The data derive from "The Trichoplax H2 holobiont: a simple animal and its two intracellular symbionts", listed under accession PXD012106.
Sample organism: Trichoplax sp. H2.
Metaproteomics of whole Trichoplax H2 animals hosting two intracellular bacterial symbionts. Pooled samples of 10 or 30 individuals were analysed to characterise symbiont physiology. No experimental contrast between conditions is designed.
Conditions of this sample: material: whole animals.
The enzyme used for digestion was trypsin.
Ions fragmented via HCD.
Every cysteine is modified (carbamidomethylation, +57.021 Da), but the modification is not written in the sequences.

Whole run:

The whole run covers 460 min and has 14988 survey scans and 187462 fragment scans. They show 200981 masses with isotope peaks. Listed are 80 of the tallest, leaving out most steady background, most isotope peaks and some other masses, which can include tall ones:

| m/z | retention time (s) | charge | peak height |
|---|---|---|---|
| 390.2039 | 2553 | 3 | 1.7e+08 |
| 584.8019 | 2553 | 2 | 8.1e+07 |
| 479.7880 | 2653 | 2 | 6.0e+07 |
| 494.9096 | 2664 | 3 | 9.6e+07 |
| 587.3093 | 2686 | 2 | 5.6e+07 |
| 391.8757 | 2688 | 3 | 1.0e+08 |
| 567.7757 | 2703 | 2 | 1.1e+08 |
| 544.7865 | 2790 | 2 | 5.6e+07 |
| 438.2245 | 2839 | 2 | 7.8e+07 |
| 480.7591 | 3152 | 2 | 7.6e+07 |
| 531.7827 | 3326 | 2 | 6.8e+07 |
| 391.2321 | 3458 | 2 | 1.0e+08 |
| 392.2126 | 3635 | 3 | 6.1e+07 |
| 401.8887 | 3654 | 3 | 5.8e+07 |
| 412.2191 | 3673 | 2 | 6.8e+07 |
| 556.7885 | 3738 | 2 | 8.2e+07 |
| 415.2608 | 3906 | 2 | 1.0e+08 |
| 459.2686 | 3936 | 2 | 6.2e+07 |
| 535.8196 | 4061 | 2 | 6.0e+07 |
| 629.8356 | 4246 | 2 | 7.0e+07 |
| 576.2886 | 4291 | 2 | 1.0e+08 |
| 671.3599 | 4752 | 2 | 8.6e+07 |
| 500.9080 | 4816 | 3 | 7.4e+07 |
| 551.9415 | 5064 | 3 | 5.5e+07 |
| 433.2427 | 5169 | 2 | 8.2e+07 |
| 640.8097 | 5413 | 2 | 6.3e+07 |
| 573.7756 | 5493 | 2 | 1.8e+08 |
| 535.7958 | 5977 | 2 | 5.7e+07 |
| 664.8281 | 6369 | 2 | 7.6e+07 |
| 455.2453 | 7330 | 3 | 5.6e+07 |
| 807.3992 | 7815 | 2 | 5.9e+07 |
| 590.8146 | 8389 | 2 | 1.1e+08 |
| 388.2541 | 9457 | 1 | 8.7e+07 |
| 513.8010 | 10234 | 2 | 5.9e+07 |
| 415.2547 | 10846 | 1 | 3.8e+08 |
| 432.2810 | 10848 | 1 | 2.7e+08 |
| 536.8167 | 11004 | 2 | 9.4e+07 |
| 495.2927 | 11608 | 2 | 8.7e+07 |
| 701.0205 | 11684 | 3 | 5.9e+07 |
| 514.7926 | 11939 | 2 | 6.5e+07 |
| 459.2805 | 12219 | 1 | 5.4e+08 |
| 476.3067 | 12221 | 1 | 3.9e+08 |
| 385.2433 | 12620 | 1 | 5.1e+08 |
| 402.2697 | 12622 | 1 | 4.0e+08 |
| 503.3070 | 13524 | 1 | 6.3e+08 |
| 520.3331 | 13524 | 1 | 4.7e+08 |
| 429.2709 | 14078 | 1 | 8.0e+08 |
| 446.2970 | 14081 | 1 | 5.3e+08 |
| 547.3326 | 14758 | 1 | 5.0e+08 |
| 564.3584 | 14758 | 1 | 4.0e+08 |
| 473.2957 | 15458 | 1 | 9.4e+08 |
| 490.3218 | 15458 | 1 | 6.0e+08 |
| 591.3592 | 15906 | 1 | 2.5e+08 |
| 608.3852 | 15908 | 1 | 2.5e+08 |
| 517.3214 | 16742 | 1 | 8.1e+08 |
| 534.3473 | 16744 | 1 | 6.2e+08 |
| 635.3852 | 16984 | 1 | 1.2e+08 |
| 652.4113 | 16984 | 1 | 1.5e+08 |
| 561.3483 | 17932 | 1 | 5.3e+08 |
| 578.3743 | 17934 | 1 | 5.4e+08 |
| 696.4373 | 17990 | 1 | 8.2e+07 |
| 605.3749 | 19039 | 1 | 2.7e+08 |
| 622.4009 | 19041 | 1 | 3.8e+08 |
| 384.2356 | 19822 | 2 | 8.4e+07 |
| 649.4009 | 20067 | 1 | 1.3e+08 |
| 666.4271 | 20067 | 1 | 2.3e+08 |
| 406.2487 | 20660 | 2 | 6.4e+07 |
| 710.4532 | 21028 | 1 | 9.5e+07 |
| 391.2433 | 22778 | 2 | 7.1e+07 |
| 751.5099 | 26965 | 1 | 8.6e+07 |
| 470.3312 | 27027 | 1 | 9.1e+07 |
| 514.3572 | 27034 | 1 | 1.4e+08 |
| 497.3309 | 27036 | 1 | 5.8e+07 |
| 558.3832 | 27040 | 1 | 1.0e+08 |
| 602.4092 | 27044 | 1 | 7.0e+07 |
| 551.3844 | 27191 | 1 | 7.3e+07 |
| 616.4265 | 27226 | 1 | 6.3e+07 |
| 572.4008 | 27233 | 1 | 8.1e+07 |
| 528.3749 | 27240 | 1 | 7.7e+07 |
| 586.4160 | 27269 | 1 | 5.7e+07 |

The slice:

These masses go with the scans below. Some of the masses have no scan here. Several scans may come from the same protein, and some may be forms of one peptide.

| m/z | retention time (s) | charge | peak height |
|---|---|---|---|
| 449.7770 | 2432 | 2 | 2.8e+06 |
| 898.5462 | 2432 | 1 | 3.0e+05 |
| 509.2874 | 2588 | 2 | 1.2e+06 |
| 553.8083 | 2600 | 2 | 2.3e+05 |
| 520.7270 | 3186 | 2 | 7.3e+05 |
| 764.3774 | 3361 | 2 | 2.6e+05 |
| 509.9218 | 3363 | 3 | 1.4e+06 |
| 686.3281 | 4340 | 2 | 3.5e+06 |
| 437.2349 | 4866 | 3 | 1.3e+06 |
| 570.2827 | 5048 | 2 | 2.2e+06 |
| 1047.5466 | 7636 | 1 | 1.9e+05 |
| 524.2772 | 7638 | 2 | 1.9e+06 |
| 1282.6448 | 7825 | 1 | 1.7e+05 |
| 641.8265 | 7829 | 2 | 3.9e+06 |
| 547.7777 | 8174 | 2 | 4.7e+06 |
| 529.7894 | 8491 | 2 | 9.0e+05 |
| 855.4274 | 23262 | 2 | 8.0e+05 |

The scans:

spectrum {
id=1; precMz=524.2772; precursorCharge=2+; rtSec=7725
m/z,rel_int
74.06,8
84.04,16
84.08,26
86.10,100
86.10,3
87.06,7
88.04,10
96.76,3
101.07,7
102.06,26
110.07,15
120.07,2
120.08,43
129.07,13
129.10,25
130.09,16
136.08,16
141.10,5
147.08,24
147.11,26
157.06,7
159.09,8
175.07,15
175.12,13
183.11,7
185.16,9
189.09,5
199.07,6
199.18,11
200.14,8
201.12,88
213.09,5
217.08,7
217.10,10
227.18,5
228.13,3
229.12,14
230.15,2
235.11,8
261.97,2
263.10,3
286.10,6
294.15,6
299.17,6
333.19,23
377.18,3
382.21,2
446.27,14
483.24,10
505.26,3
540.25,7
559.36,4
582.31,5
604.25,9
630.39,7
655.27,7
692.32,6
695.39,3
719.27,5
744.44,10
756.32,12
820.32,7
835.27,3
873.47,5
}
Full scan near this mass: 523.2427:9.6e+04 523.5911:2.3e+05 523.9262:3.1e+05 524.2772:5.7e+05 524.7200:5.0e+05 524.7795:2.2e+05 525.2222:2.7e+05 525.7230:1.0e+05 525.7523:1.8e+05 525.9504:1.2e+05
Top candidate: SSENAILWK (confident)
Protein: MHD domain-containing protein (TRIADDRAFT_64000, B3RZ74, Trichoplax adhaerens)
Fragment ions: y1 (147.11), y2 (333.19), y3 (446.27), y4 (559.36), y5 (630.39), y6 (744.44), y7 (873.47), b2 (175.07), y1-H2O (129.10), y1-NH3 (130.09), b2-H2O (157.06), b3-H2O (286.10), a2 (147.08), internal NAI (299.17), immonium E-H2O (84.04), immonium K-NH3 (84.08), immonium L/I (86.10), immonium N (87.06), immonium E (102.06), immonium W (159.09)

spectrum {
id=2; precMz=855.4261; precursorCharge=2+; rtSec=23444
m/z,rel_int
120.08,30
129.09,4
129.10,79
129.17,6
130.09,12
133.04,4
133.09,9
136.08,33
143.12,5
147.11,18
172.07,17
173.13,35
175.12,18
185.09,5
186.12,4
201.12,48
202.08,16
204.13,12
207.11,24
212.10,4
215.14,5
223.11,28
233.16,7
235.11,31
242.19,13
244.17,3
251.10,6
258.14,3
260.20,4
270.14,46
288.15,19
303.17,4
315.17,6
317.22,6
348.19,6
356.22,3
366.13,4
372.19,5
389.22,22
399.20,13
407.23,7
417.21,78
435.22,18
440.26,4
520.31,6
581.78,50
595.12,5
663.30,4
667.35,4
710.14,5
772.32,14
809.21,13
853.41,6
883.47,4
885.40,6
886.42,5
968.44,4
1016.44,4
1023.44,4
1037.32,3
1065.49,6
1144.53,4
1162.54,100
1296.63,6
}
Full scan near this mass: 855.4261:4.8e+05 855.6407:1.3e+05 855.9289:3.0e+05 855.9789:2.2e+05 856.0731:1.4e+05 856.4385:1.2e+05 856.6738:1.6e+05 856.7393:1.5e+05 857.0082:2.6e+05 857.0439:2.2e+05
Top candidate: SISFIPPDGEFELMK (confident)
Protein: MHD domain-containing protein (TRIADDRAFT_64000, B3RZ74, Trichoplax adhaerens)
Fragment ions: y1 (147.11), y5 (667.35), y7 (853.41), y8 (968.44), y9 (1065.49), y10 (1162.54), y10^2+ (581.78), b2 (201.12), b3 (288.15), b4 (435.22), y1-H2O (129.10), y1-NH3 (130.09), y10-H2O (1144.53), b3-H2O (270.14), b4-H2O (417.21), a2 (173.13), a4 (407.23), internal SF-CO (207.11), internal SF (235.11), internal ISF (348.19), immonium F (120.08)

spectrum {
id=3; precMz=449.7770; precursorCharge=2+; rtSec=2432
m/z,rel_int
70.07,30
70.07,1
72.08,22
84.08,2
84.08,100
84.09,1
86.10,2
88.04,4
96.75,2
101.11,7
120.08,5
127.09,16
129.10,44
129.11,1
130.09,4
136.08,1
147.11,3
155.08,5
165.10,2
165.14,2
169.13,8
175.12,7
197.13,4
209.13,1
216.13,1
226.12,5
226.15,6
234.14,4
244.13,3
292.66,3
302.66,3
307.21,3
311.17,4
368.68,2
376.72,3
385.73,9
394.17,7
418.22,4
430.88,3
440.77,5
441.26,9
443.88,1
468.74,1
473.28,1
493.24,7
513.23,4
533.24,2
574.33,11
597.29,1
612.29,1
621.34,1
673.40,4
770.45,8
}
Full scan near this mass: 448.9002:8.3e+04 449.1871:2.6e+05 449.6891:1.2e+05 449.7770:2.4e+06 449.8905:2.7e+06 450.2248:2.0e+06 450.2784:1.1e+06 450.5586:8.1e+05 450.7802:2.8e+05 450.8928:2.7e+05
Top candidate: KPVTNIAR (confident)
Protein: MHD domain-containing protein (TRIADDRAFT_64000, B3RZ74, Trichoplax adhaerens)
Fragment ions: y1 (175.12), y4 (473.28), y5 (574.33), y6 (673.40), y7 (770.45), y7^2+ (385.73), b2 (226.15), y7-H2O^2+ (376.72), b2-NH3 (209.13), b3-H2O (307.21), a1 (101.11), precursor-H2O^2+ (440.77), precursor-NH3^2+ (441.26), immonium P (70.07), immonium V (72.08), immonium K-NH3 (84.08), immonium L/I (86.10), immonium R (129.11)

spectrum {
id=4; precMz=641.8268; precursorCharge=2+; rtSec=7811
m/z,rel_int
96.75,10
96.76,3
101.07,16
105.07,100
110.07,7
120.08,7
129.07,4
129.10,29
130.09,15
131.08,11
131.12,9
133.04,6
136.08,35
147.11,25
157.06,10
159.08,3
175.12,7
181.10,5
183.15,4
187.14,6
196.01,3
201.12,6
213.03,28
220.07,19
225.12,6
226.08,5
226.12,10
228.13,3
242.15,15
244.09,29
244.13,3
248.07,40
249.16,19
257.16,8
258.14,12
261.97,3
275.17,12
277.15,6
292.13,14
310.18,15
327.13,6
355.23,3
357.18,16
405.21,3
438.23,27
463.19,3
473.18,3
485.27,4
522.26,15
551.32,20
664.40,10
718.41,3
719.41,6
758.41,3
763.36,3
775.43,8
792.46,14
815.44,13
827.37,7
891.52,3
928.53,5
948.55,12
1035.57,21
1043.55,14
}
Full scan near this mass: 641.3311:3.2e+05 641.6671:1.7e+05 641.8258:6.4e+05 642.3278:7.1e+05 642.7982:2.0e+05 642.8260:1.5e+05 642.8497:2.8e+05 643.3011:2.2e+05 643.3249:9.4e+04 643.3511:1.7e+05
Top candidate: SCSGVQLLYQK (confident)
Protein: MHD domain-containing protein (TRIADDRAFT_64000, B3RZ74, Trichoplax adhaerens)
Fragment ions: y1 (147.11), y2 (275.17), y3 (438.23), y4 (551.32), y5 (664.40), y6 (792.46), y7 (891.52), y8 (948.55), y9 (1035.57), b2 (248.07), y1-H2O (129.10), y1-NH3 (130.09), y2-H2O (257.16), y2-NH3 (258.14), y6-NH3 (775.43), b5-H2O (473.18), a2 (220.07), internal SGV-H2O (226.12), internal SGV (244.13), internal QLL (355.23), internal LYQ (405.21), immonium Q (101.07), immonium C(cam) (133.04), immonium Y (136.08)

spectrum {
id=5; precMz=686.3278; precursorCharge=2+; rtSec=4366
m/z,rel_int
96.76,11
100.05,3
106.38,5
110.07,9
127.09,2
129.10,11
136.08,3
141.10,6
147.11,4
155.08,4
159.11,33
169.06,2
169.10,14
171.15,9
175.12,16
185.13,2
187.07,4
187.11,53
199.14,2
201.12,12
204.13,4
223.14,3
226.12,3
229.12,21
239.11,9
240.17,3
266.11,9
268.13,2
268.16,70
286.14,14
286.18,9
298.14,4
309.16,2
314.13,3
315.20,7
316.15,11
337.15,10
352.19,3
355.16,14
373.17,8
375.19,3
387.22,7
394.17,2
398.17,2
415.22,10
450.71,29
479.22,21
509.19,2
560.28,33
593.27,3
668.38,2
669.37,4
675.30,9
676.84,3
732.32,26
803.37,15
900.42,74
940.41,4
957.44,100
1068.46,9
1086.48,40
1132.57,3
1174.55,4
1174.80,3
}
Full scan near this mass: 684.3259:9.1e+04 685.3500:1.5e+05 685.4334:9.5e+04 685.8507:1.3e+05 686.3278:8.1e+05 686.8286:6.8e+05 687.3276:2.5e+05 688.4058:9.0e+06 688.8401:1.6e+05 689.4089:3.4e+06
Top candidate: VSVEGPAGDANAER (confident)
Protein: MHD domain-containing protein (TRIADDRAFT_64000, B3RZ74, Trichoplax adhaerens)
Fragment ions: y1 (175.12), y3 (375.19), y5 (560.28), y6 (675.30), y7 (732.32), y8 (803.37), y9 (900.42), y9^2+ (450.71), y10 (957.44), y10^2+ (479.22), y11 (1086.48), y12^2+ (593.27), b2 (187.11), b3 (286.18), b4 (415.22), y10-NH3 (940.41), y11-H2O (1068.46), b2-H2O (169.10), b3-H2O (268.16), a2 (159.11), a4 (387.22), internal GP-CO (127.09), internal GP (155.08), internal EG-H2O (169.06), internal EG (187.07), internal VE-CO (201.12), internal GPA (226.12), internal VE (229.12), internal VEG (286.14), internal SVE-H2O (298.14), internal SVE (316.15), internal EGPA (355.16), internal SVEG (373.17)

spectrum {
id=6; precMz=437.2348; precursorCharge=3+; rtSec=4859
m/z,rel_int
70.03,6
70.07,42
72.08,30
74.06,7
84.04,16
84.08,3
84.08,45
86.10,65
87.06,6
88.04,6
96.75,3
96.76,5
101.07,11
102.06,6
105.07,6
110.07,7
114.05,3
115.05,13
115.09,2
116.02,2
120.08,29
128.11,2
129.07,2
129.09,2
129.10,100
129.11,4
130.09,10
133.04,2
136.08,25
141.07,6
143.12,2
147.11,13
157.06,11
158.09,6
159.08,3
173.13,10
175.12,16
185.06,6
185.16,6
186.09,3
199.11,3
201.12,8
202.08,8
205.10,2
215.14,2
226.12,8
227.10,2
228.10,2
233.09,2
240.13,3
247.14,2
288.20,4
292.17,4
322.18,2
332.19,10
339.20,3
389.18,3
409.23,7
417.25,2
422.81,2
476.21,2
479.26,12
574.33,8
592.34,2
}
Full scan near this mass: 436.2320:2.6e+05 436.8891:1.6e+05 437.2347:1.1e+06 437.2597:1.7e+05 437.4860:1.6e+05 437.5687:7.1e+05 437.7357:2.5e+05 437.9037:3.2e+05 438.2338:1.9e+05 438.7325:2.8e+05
Top candidate: SNYKPQLFGQK (confident)
Protein: MHD domain-containing protein (TRIADDRAFT_64000, B3RZ74, Trichoplax adhaerens)
Fragment ions: y1 (147.11), y1^2+ (74.06), y3 (332.19), y4 (479.26), y4^2+ (240.13), y5 (592.34), y7^2+ (409.23), b2 (202.08), y1-H2O (129.10), y1-NH3 (130.09), b2-NH3 (185.06), b4-NH3 (476.21), internal PQL (339.20), immonium P (70.07), immonium Q-NH3 (84.04), immonium K-NH3 (84.08), immonium L/I (86.10), immonium N (87.06), immonium Q (101.07), immonium F (120.08), immonium Y (136.08)

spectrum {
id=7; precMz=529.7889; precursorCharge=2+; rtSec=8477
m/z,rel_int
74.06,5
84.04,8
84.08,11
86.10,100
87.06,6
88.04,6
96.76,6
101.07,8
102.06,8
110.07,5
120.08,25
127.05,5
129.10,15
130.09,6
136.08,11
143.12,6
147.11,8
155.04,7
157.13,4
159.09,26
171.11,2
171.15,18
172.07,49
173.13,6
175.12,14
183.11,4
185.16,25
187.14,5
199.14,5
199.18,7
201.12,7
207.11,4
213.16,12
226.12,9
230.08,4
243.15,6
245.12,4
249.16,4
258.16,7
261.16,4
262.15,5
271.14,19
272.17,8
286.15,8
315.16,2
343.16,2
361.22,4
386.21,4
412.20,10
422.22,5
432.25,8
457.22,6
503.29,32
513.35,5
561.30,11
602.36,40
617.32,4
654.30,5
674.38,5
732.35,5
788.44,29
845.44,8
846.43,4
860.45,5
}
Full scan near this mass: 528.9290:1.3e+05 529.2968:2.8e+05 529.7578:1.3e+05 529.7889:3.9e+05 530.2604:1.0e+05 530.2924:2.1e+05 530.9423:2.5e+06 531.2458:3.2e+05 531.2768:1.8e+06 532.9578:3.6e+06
Top candidate: GNVWVAAVSR (confident)
Protein: MHD domain-containing protein (TRIADDRAFT_64000, B3RZ74, Trichoplax adhaerens)
Fragment ions: y1 (175.12), y2 (262.15), y3 (361.22), y4 (432.25), y5 (503.29), y6 (602.36), y7 (788.44), b2 (172.07), b3 (271.14), b4 (457.22), y2-NH3 (245.12), y7-NH3^2+ (386.21), b2-NH3 (155.04), a3 (243.15), immonium N (87.06), immonium W (159.09)

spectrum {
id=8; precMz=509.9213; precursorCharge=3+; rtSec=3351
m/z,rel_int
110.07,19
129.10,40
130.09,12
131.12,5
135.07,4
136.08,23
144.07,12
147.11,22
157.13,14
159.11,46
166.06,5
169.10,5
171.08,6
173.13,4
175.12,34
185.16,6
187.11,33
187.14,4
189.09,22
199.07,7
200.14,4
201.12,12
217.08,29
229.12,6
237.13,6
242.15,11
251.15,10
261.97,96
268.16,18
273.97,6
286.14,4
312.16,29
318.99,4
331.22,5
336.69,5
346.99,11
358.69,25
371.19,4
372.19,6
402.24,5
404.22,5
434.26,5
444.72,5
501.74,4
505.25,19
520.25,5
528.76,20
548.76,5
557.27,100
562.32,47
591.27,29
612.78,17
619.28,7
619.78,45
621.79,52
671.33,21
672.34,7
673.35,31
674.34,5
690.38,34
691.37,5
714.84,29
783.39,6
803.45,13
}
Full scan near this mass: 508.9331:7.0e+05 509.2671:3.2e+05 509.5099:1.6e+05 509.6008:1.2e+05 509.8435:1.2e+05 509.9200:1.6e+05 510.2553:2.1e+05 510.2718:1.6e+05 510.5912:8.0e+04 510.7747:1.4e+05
Compared with scan 5, the neutral mass is about 156.10 Da heavier. Shared peaks include that scan's b2 and y1. Moved by the same mass, divided by the ion's charge: scan 5's y9^2+ to 528.76 (y10^2+ here), y10^2+ to 557.27 (y11^2+ here), y12^2+ to 671.33 (y13^2+ here).
Top candidate: VSVEGPAGDANAERR (confident)
Protein: MHD domain-containing protein (TRIADDRAFT_64000, B3RZ74, Trichoplax adhaerens)
Fragment ions: y1 (175.12), y2 (331.22), y6^2+ (358.69), y8^2+ (444.72), y10^2+ (528.76), y11^2+ (557.27), y12^2+ (621.79), y13^2+ (671.33), y14^2+ (714.84), b2 (187.11), y10-NH3^2+ (520.25), y11-NH3^2+ (548.76), y12-H2O^2+ (612.78), b2-H2O (169.10), b3-H2O (268.16), a2 (159.11), internal VEG (286.14)

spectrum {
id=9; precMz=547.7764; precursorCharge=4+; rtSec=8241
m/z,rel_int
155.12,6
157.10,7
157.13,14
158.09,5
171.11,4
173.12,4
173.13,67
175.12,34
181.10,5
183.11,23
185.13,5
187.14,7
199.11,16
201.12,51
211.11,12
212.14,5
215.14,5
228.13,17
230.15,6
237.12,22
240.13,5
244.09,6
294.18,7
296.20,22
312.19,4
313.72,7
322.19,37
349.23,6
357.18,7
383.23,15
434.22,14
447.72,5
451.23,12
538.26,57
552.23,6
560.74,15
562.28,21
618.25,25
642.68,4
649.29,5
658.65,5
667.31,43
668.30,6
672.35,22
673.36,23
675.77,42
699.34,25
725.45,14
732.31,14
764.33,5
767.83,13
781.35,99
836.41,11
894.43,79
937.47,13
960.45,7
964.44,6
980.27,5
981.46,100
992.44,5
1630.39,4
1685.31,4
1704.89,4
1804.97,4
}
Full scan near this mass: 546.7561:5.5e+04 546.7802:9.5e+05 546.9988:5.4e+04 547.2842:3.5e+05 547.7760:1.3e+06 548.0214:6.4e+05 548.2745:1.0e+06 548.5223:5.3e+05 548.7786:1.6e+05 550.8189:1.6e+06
Top candidate: ITKPTIAIDDCNFHQCVR (probable)
Protein: MHD domain-containing protein (TRIADDRAFT_64000, B3RZ74, Trichoplax adhaerens)
Fragment ions: y1 (175.12), y3 (434.22), y4 (562.28), y5 (699.34), y7 (960.45), y8^2+ (560.74), y9^2+ (618.25), y10^2+ (675.77), y11^2+ (732.31), y12^2+ (767.83), y16^3+ (658.65), b2 (215.14), b7 (725.45), y1-NH3 (158.09), y8-NH3^2+ (552.23), a2 (187.14), internal PTI-H2O (294.18), internal PTI (312.19), internal PTIA (383.23)

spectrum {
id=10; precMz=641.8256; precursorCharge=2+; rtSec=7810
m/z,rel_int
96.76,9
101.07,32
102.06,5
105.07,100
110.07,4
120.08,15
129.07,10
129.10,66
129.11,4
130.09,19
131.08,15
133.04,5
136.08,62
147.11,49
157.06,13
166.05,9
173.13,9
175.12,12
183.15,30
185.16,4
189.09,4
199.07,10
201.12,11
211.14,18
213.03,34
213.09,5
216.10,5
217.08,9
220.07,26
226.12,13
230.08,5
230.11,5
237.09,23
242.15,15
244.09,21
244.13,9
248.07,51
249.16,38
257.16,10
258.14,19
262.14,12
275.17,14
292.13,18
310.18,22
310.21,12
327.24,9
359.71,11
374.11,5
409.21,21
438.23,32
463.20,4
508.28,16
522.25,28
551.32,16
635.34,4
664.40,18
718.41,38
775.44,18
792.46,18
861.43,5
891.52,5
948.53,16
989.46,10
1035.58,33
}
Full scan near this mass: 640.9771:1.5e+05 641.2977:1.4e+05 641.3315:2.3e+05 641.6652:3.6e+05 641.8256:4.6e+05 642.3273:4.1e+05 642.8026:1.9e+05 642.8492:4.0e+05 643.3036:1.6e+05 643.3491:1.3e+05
Same precursor as scan 4 and at about the same time. Shared peaks include scan 4's y1, y2, y3, y4, y5, y6, y7 and y9.
Top candidate: SCSGVQLLYQK (confident)
Protein: MHD domain-containing protein (TRIADDRAFT_64000, B3RZ74, Trichoplax adhaerens)
Fragment ions: y1 (147.11), y2 (275.17), y3 (438.23), y4 (551.32), y5 (664.40), y6 (792.46), y7 (891.52), y9 (1035.58), b2 (248.07), y1-H2O (129.10), y1-NH3 (130.09), y2-H2O (257.16), y2-NH3 (258.14), y6-NH3 (775.44), b4-H2O (374.11), a2 (220.07), internal SGV-H2O (226.12), internal SGV (244.13), immonium Q (101.07), immonium C(cam) (133.04), immonium Y (136.08)

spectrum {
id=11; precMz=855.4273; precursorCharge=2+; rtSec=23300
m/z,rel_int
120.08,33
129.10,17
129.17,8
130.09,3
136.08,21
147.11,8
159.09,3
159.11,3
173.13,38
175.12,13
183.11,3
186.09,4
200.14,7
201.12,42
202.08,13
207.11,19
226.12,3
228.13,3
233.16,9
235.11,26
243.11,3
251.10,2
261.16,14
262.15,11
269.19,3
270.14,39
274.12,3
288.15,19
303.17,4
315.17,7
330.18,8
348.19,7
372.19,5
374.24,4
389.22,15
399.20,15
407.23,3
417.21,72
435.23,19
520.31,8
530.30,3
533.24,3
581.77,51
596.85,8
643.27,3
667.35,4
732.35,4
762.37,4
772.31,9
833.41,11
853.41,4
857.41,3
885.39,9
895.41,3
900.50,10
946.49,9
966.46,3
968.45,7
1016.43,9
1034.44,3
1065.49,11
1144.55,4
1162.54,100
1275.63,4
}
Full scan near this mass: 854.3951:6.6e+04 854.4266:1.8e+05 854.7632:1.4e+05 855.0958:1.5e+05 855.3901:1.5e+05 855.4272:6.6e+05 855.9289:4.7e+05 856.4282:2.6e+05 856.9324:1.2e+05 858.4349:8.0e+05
Same precursor as scan 2, but 2 min earlier. Shared peaks include scan 2's b3, b4, y1, y5, y7, y9, y10 and y10^2+.
Top candidate: SISFIPPDGEFELMK (confident)
Protein: MHD domain-containing protein (TRIADDRAFT_64000, B3RZ74, Trichoplax adhaerens)
Fragment ions: y1 (147.11), y5 (667.35), y7 (853.41), y9 (1065.49), y10 (1162.54), y10^2+ (581.77), y11 (1275.63), b2 (201.12), b3 (288.15), b4 (435.23), y1-H2O (129.10), y1-NH3 (130.09), b2-H2O (183.11), b3-H2O (270.14), b4-H2O (417.21), b5-H2O (530.30), a2 (173.13), a4 (407.23), internal SF-CO (207.11), internal FI-CO (233.16), internal SF (235.11), internal FI (261.16), internal ISF-H2O (330.18), internal ISF (348.19), internal PPDGEF (643.27), immonium F (120.08)

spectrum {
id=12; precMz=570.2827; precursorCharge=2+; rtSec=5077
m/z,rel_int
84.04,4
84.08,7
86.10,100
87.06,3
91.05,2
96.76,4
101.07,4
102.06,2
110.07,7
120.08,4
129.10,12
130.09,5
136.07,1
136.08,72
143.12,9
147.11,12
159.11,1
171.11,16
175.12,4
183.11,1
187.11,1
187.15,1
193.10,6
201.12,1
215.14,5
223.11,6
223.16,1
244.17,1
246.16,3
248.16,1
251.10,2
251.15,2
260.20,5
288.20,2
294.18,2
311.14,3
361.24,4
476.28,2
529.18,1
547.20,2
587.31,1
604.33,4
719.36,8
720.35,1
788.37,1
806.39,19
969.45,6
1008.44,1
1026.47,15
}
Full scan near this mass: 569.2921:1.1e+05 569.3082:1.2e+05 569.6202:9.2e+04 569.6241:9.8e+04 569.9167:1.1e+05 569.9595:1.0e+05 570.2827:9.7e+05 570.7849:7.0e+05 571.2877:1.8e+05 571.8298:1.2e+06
Top candidate: IGYSDQDTIK (confident)
Protein: MHD domain-containing protein (TRIADDRAFT_64000, B3RZ74, Trichoplax adhaerens)
Fragment ions: y1 (147.11), y2 (260.20), y3 (361.24), y4 (476.28), y5 (604.33), y6 (719.36), y7 (806.39), y8 (969.45), y9 (1026.47), b2 (171.11), y1-H2O (129.10), y1-NH3 (130.09), y7-H2O (788.37), a2 (143.12), internal TI-CO (187.15), internal TI (215.14), internal YS-CO (223.11), internal YS (251.10), immonium Q-NH3 (84.04), immonium K-NH3 (84.08), immonium L/I (86.10), immonium Q (101.07), immonium Y (136.08)

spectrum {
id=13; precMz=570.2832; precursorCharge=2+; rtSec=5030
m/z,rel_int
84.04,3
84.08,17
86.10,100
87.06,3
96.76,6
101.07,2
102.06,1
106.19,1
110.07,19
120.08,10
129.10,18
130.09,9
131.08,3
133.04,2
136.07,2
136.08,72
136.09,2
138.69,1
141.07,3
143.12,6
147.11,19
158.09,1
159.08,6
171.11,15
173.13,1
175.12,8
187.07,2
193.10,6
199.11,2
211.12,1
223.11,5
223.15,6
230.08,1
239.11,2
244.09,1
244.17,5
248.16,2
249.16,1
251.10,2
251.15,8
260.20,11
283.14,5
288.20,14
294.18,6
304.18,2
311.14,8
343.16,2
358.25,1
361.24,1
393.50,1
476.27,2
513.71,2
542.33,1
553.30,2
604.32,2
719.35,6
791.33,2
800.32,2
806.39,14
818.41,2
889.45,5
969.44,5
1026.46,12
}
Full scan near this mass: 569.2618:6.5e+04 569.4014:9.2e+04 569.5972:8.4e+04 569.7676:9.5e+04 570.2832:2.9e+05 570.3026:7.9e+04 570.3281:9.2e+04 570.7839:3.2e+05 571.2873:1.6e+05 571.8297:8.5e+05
The same precursor as scan 12. The peaks in common include that scan's y2, y3, y4, y5, y6, y7, y8 and y9.
Top candidate: IGYSDQDTIK (confident)
Protein: MHD domain-containing protein (TRIADDRAFT_64000, B3RZ74, Trichoplax adhaerens)
Fragment ions: y1 (147.11), y2 (260.20), y3 (361.24), y4 (476.27), y5 (604.32), y6 (719.35), y7 (806.39), y8 (969.44), y9 (1026.46), b2 (171.11), y1-H2O (129.10), y1-NH3 (130.09), a2 (143.12), internal YS-CO (223.11), internal DQ (244.09), internal YS (251.10), immonium Q-NH3 (84.04), immonium K-NH3 (84.08), immonium L/I (86.10), immonium Q (101.07), immonium Y (136.08)

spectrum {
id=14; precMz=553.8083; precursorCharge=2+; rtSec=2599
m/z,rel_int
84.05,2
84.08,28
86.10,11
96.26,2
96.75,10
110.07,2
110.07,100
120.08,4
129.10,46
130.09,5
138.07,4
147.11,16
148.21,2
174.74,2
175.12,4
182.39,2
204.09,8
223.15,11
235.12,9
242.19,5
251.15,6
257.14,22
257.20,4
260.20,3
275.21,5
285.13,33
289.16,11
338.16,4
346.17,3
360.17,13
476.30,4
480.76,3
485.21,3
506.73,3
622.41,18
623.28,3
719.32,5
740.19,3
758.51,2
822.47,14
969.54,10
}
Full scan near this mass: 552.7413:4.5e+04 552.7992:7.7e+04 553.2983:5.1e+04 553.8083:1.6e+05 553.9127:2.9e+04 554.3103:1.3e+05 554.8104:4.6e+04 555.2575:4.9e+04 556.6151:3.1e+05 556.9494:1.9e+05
Top candidate: HFAEPHLKK (confident)
Protein: Microsomal glutathione S-transferase 2 (TRIADDRAFT_53353, B3RP01, Trichoplax adhaerens)
Fragment ions: y1 (147.11), y2 (275.21), y5 (622.41), y7 (822.47), y8 (969.54), b2 (285.13), b4 (485.21), b6 (719.32), b6^2+ (360.17), b8^2+ (480.76), y1-H2O (129.10), y1-NH3 (130.09), y2-H2O (257.20), b3-H2O (338.16), a2 (257.14), internal HL-CO (223.15), internal PH (235.12), internal LK (242.19), internal HL (251.15), internal PHLK (476.30), immonium E-H2O (84.05), immonium K-NH3 (84.08), immonium L/I (86.10), immonium H (110.07), immonium F (120.08)

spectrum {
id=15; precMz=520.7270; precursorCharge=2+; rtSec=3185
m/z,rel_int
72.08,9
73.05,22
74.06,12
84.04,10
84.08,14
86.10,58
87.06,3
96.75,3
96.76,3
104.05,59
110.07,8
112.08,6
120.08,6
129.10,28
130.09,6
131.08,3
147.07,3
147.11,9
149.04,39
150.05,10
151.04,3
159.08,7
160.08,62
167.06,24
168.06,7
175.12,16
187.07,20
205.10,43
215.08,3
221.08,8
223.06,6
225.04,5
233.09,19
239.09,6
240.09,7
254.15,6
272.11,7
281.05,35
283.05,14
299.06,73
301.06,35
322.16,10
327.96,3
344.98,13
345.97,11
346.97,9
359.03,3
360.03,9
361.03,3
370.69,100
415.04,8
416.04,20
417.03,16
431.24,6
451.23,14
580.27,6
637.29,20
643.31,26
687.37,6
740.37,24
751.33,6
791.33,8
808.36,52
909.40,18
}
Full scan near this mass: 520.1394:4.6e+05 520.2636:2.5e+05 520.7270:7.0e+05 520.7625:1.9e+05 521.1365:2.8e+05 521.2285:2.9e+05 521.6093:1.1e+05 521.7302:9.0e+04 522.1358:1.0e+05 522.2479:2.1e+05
Top candidate: MTGNGEFER (confident)
Protein: Microsomal glutathione S-transferase 2 (TRIADDRAFT_53353, B3RP01, Trichoplax adhaerens)
Fragment ions: y1 (175.12), y3 (451.23), y4 (580.27), y5 (637.29), y6 (751.33), y7 (808.36), y8 (909.40), b2 (233.09), y7-NH3 (791.33), b2-H2O (215.08), b3-H2O (272.11), a2 (205.10), immonium T (74.06), immonium E-H2O (84.04), immonium N (87.06), immonium M (104.05), immonium F (120.08)

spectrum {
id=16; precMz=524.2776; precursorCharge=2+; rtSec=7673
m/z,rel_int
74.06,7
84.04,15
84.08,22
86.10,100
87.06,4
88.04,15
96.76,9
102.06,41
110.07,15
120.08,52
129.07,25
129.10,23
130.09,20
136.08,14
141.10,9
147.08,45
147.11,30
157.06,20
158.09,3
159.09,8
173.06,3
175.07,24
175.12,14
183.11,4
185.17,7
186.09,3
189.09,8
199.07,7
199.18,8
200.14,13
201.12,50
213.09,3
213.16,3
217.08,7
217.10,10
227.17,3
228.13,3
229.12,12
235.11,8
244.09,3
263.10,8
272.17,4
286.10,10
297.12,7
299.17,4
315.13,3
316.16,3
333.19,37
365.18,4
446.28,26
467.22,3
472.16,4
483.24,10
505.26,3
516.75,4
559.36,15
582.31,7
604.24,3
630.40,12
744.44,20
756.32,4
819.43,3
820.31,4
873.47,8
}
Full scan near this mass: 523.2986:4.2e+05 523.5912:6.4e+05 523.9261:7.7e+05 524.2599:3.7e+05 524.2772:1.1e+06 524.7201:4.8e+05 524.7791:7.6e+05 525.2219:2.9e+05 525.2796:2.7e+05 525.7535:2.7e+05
The same precursor as scan 1. Shared peaks include that scan's b2, y1, y2, y3, y4, y5 and y6.
Top candidate: SSENAILWK (confident)
Protein: MHD domain-containing protein (TRIADDRAFT_64000, B3RZ74, Trichoplax adhaerens)
Fragment ions: y1 (147.11), y2 (333.19), y3 (446.28), y4 (559.36), y5 (630.40), y6 (744.44), b2 (175.07), y1-H2O (129.10), y1-NH3 (130.09), y2-NH3 (316.16), b2-H2O (157.06), b3-H2O (286.10), b5-NH3 (472.16), a2 (147.08), internal NA-CO (158.09), internal NA (186.09), internal SE-CO (189.09), internal SE-H2O (199.07), internal IL-CO (199.18), internal SE (217.08), internal IL (227.17), internal EN (244.09), internal ENA-H2O (297.12), internal NAI (299.17), internal ENA (315.13), immonium E-H2O (84.04), immonium K-NH3 (84.08), immonium L/I (86.10), immonium N (87.06), immonium E (102.06), immonium W (159.09)

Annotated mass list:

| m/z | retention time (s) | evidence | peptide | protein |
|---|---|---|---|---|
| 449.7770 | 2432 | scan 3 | KPVTNIAR | MHD domain-containing protein (B3RZ74) |
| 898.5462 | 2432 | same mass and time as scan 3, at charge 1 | KPVTNIAR | MHD domain-containing protein (B3RZ74) |
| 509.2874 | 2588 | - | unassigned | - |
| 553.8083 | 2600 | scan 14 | HFAEPHLKK | Microsomal glutathione S-transferase 2 (B3RP01) |
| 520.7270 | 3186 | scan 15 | MTGNGEFER | Microsomal glutathione S-transferase 2 (B3RP01) |
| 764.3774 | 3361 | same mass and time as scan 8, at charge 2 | VSVEGPAGDANAERR | MHD domain-containing protein (B3RZ74) |
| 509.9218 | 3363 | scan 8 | VSVEGPAGDANAERR | MHD domain-containing protein (B3RZ74) |
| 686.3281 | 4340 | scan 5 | VSVEGPAGDANAER | MHD domain-containing protein (B3RZ74) |
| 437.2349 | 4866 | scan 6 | SNYKPQLFGQK | MHD domain-containing protein (B3RZ74) |
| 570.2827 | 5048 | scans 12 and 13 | IGYSDQDTIK | MHD domain-containing protein (B3RZ74) |
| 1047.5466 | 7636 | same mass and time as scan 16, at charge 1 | SSENAILWK | MHD domain-containing protein (B3RZ74) |
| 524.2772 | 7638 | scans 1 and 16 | SSENAILWK | MHD domain-containing protein (B3RZ74) |
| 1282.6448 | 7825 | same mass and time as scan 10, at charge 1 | SCSGVQLLYQK | MHD domain-containing protein (B3RZ74) |
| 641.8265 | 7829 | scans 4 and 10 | SCSGVQLLYQK | MHD domain-containing protein (B3RZ74) |
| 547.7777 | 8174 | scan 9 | ITKPTIAIDDCNFHQCVR | MHD domain-containing protein (B3RZ74) |
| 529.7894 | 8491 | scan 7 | GNVWVAAVSR | MHD domain-containing protein (B3RZ74) |
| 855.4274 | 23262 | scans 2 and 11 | SISFIPPDGEFELMK | MHD domain-containing protein (B3RZ74) |

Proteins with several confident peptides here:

- Scans 1, 2, 3, 4, 5, 6, 7, 8, 9, 10, 11, 12, 13 and 16: 10 peptides of MHD domain-containing protein (TRIADDRAFT_64000, B3RZ74, Trichoplax adhaerens). These scans cover residues 45-52, 61-70, 218-232, 234-251, 260-274, 307-317, 327-337, 344-352 and 409-418 of its 433 residues.
- Scans 14 and 15: 2 peptides of Microsomal glutathione S-transferase 2 (TRIADDRAFT_53353, B3RP01, Trichoplax adhaerens). These scans cover residues 44-52 and 149-157 of its 166 residues.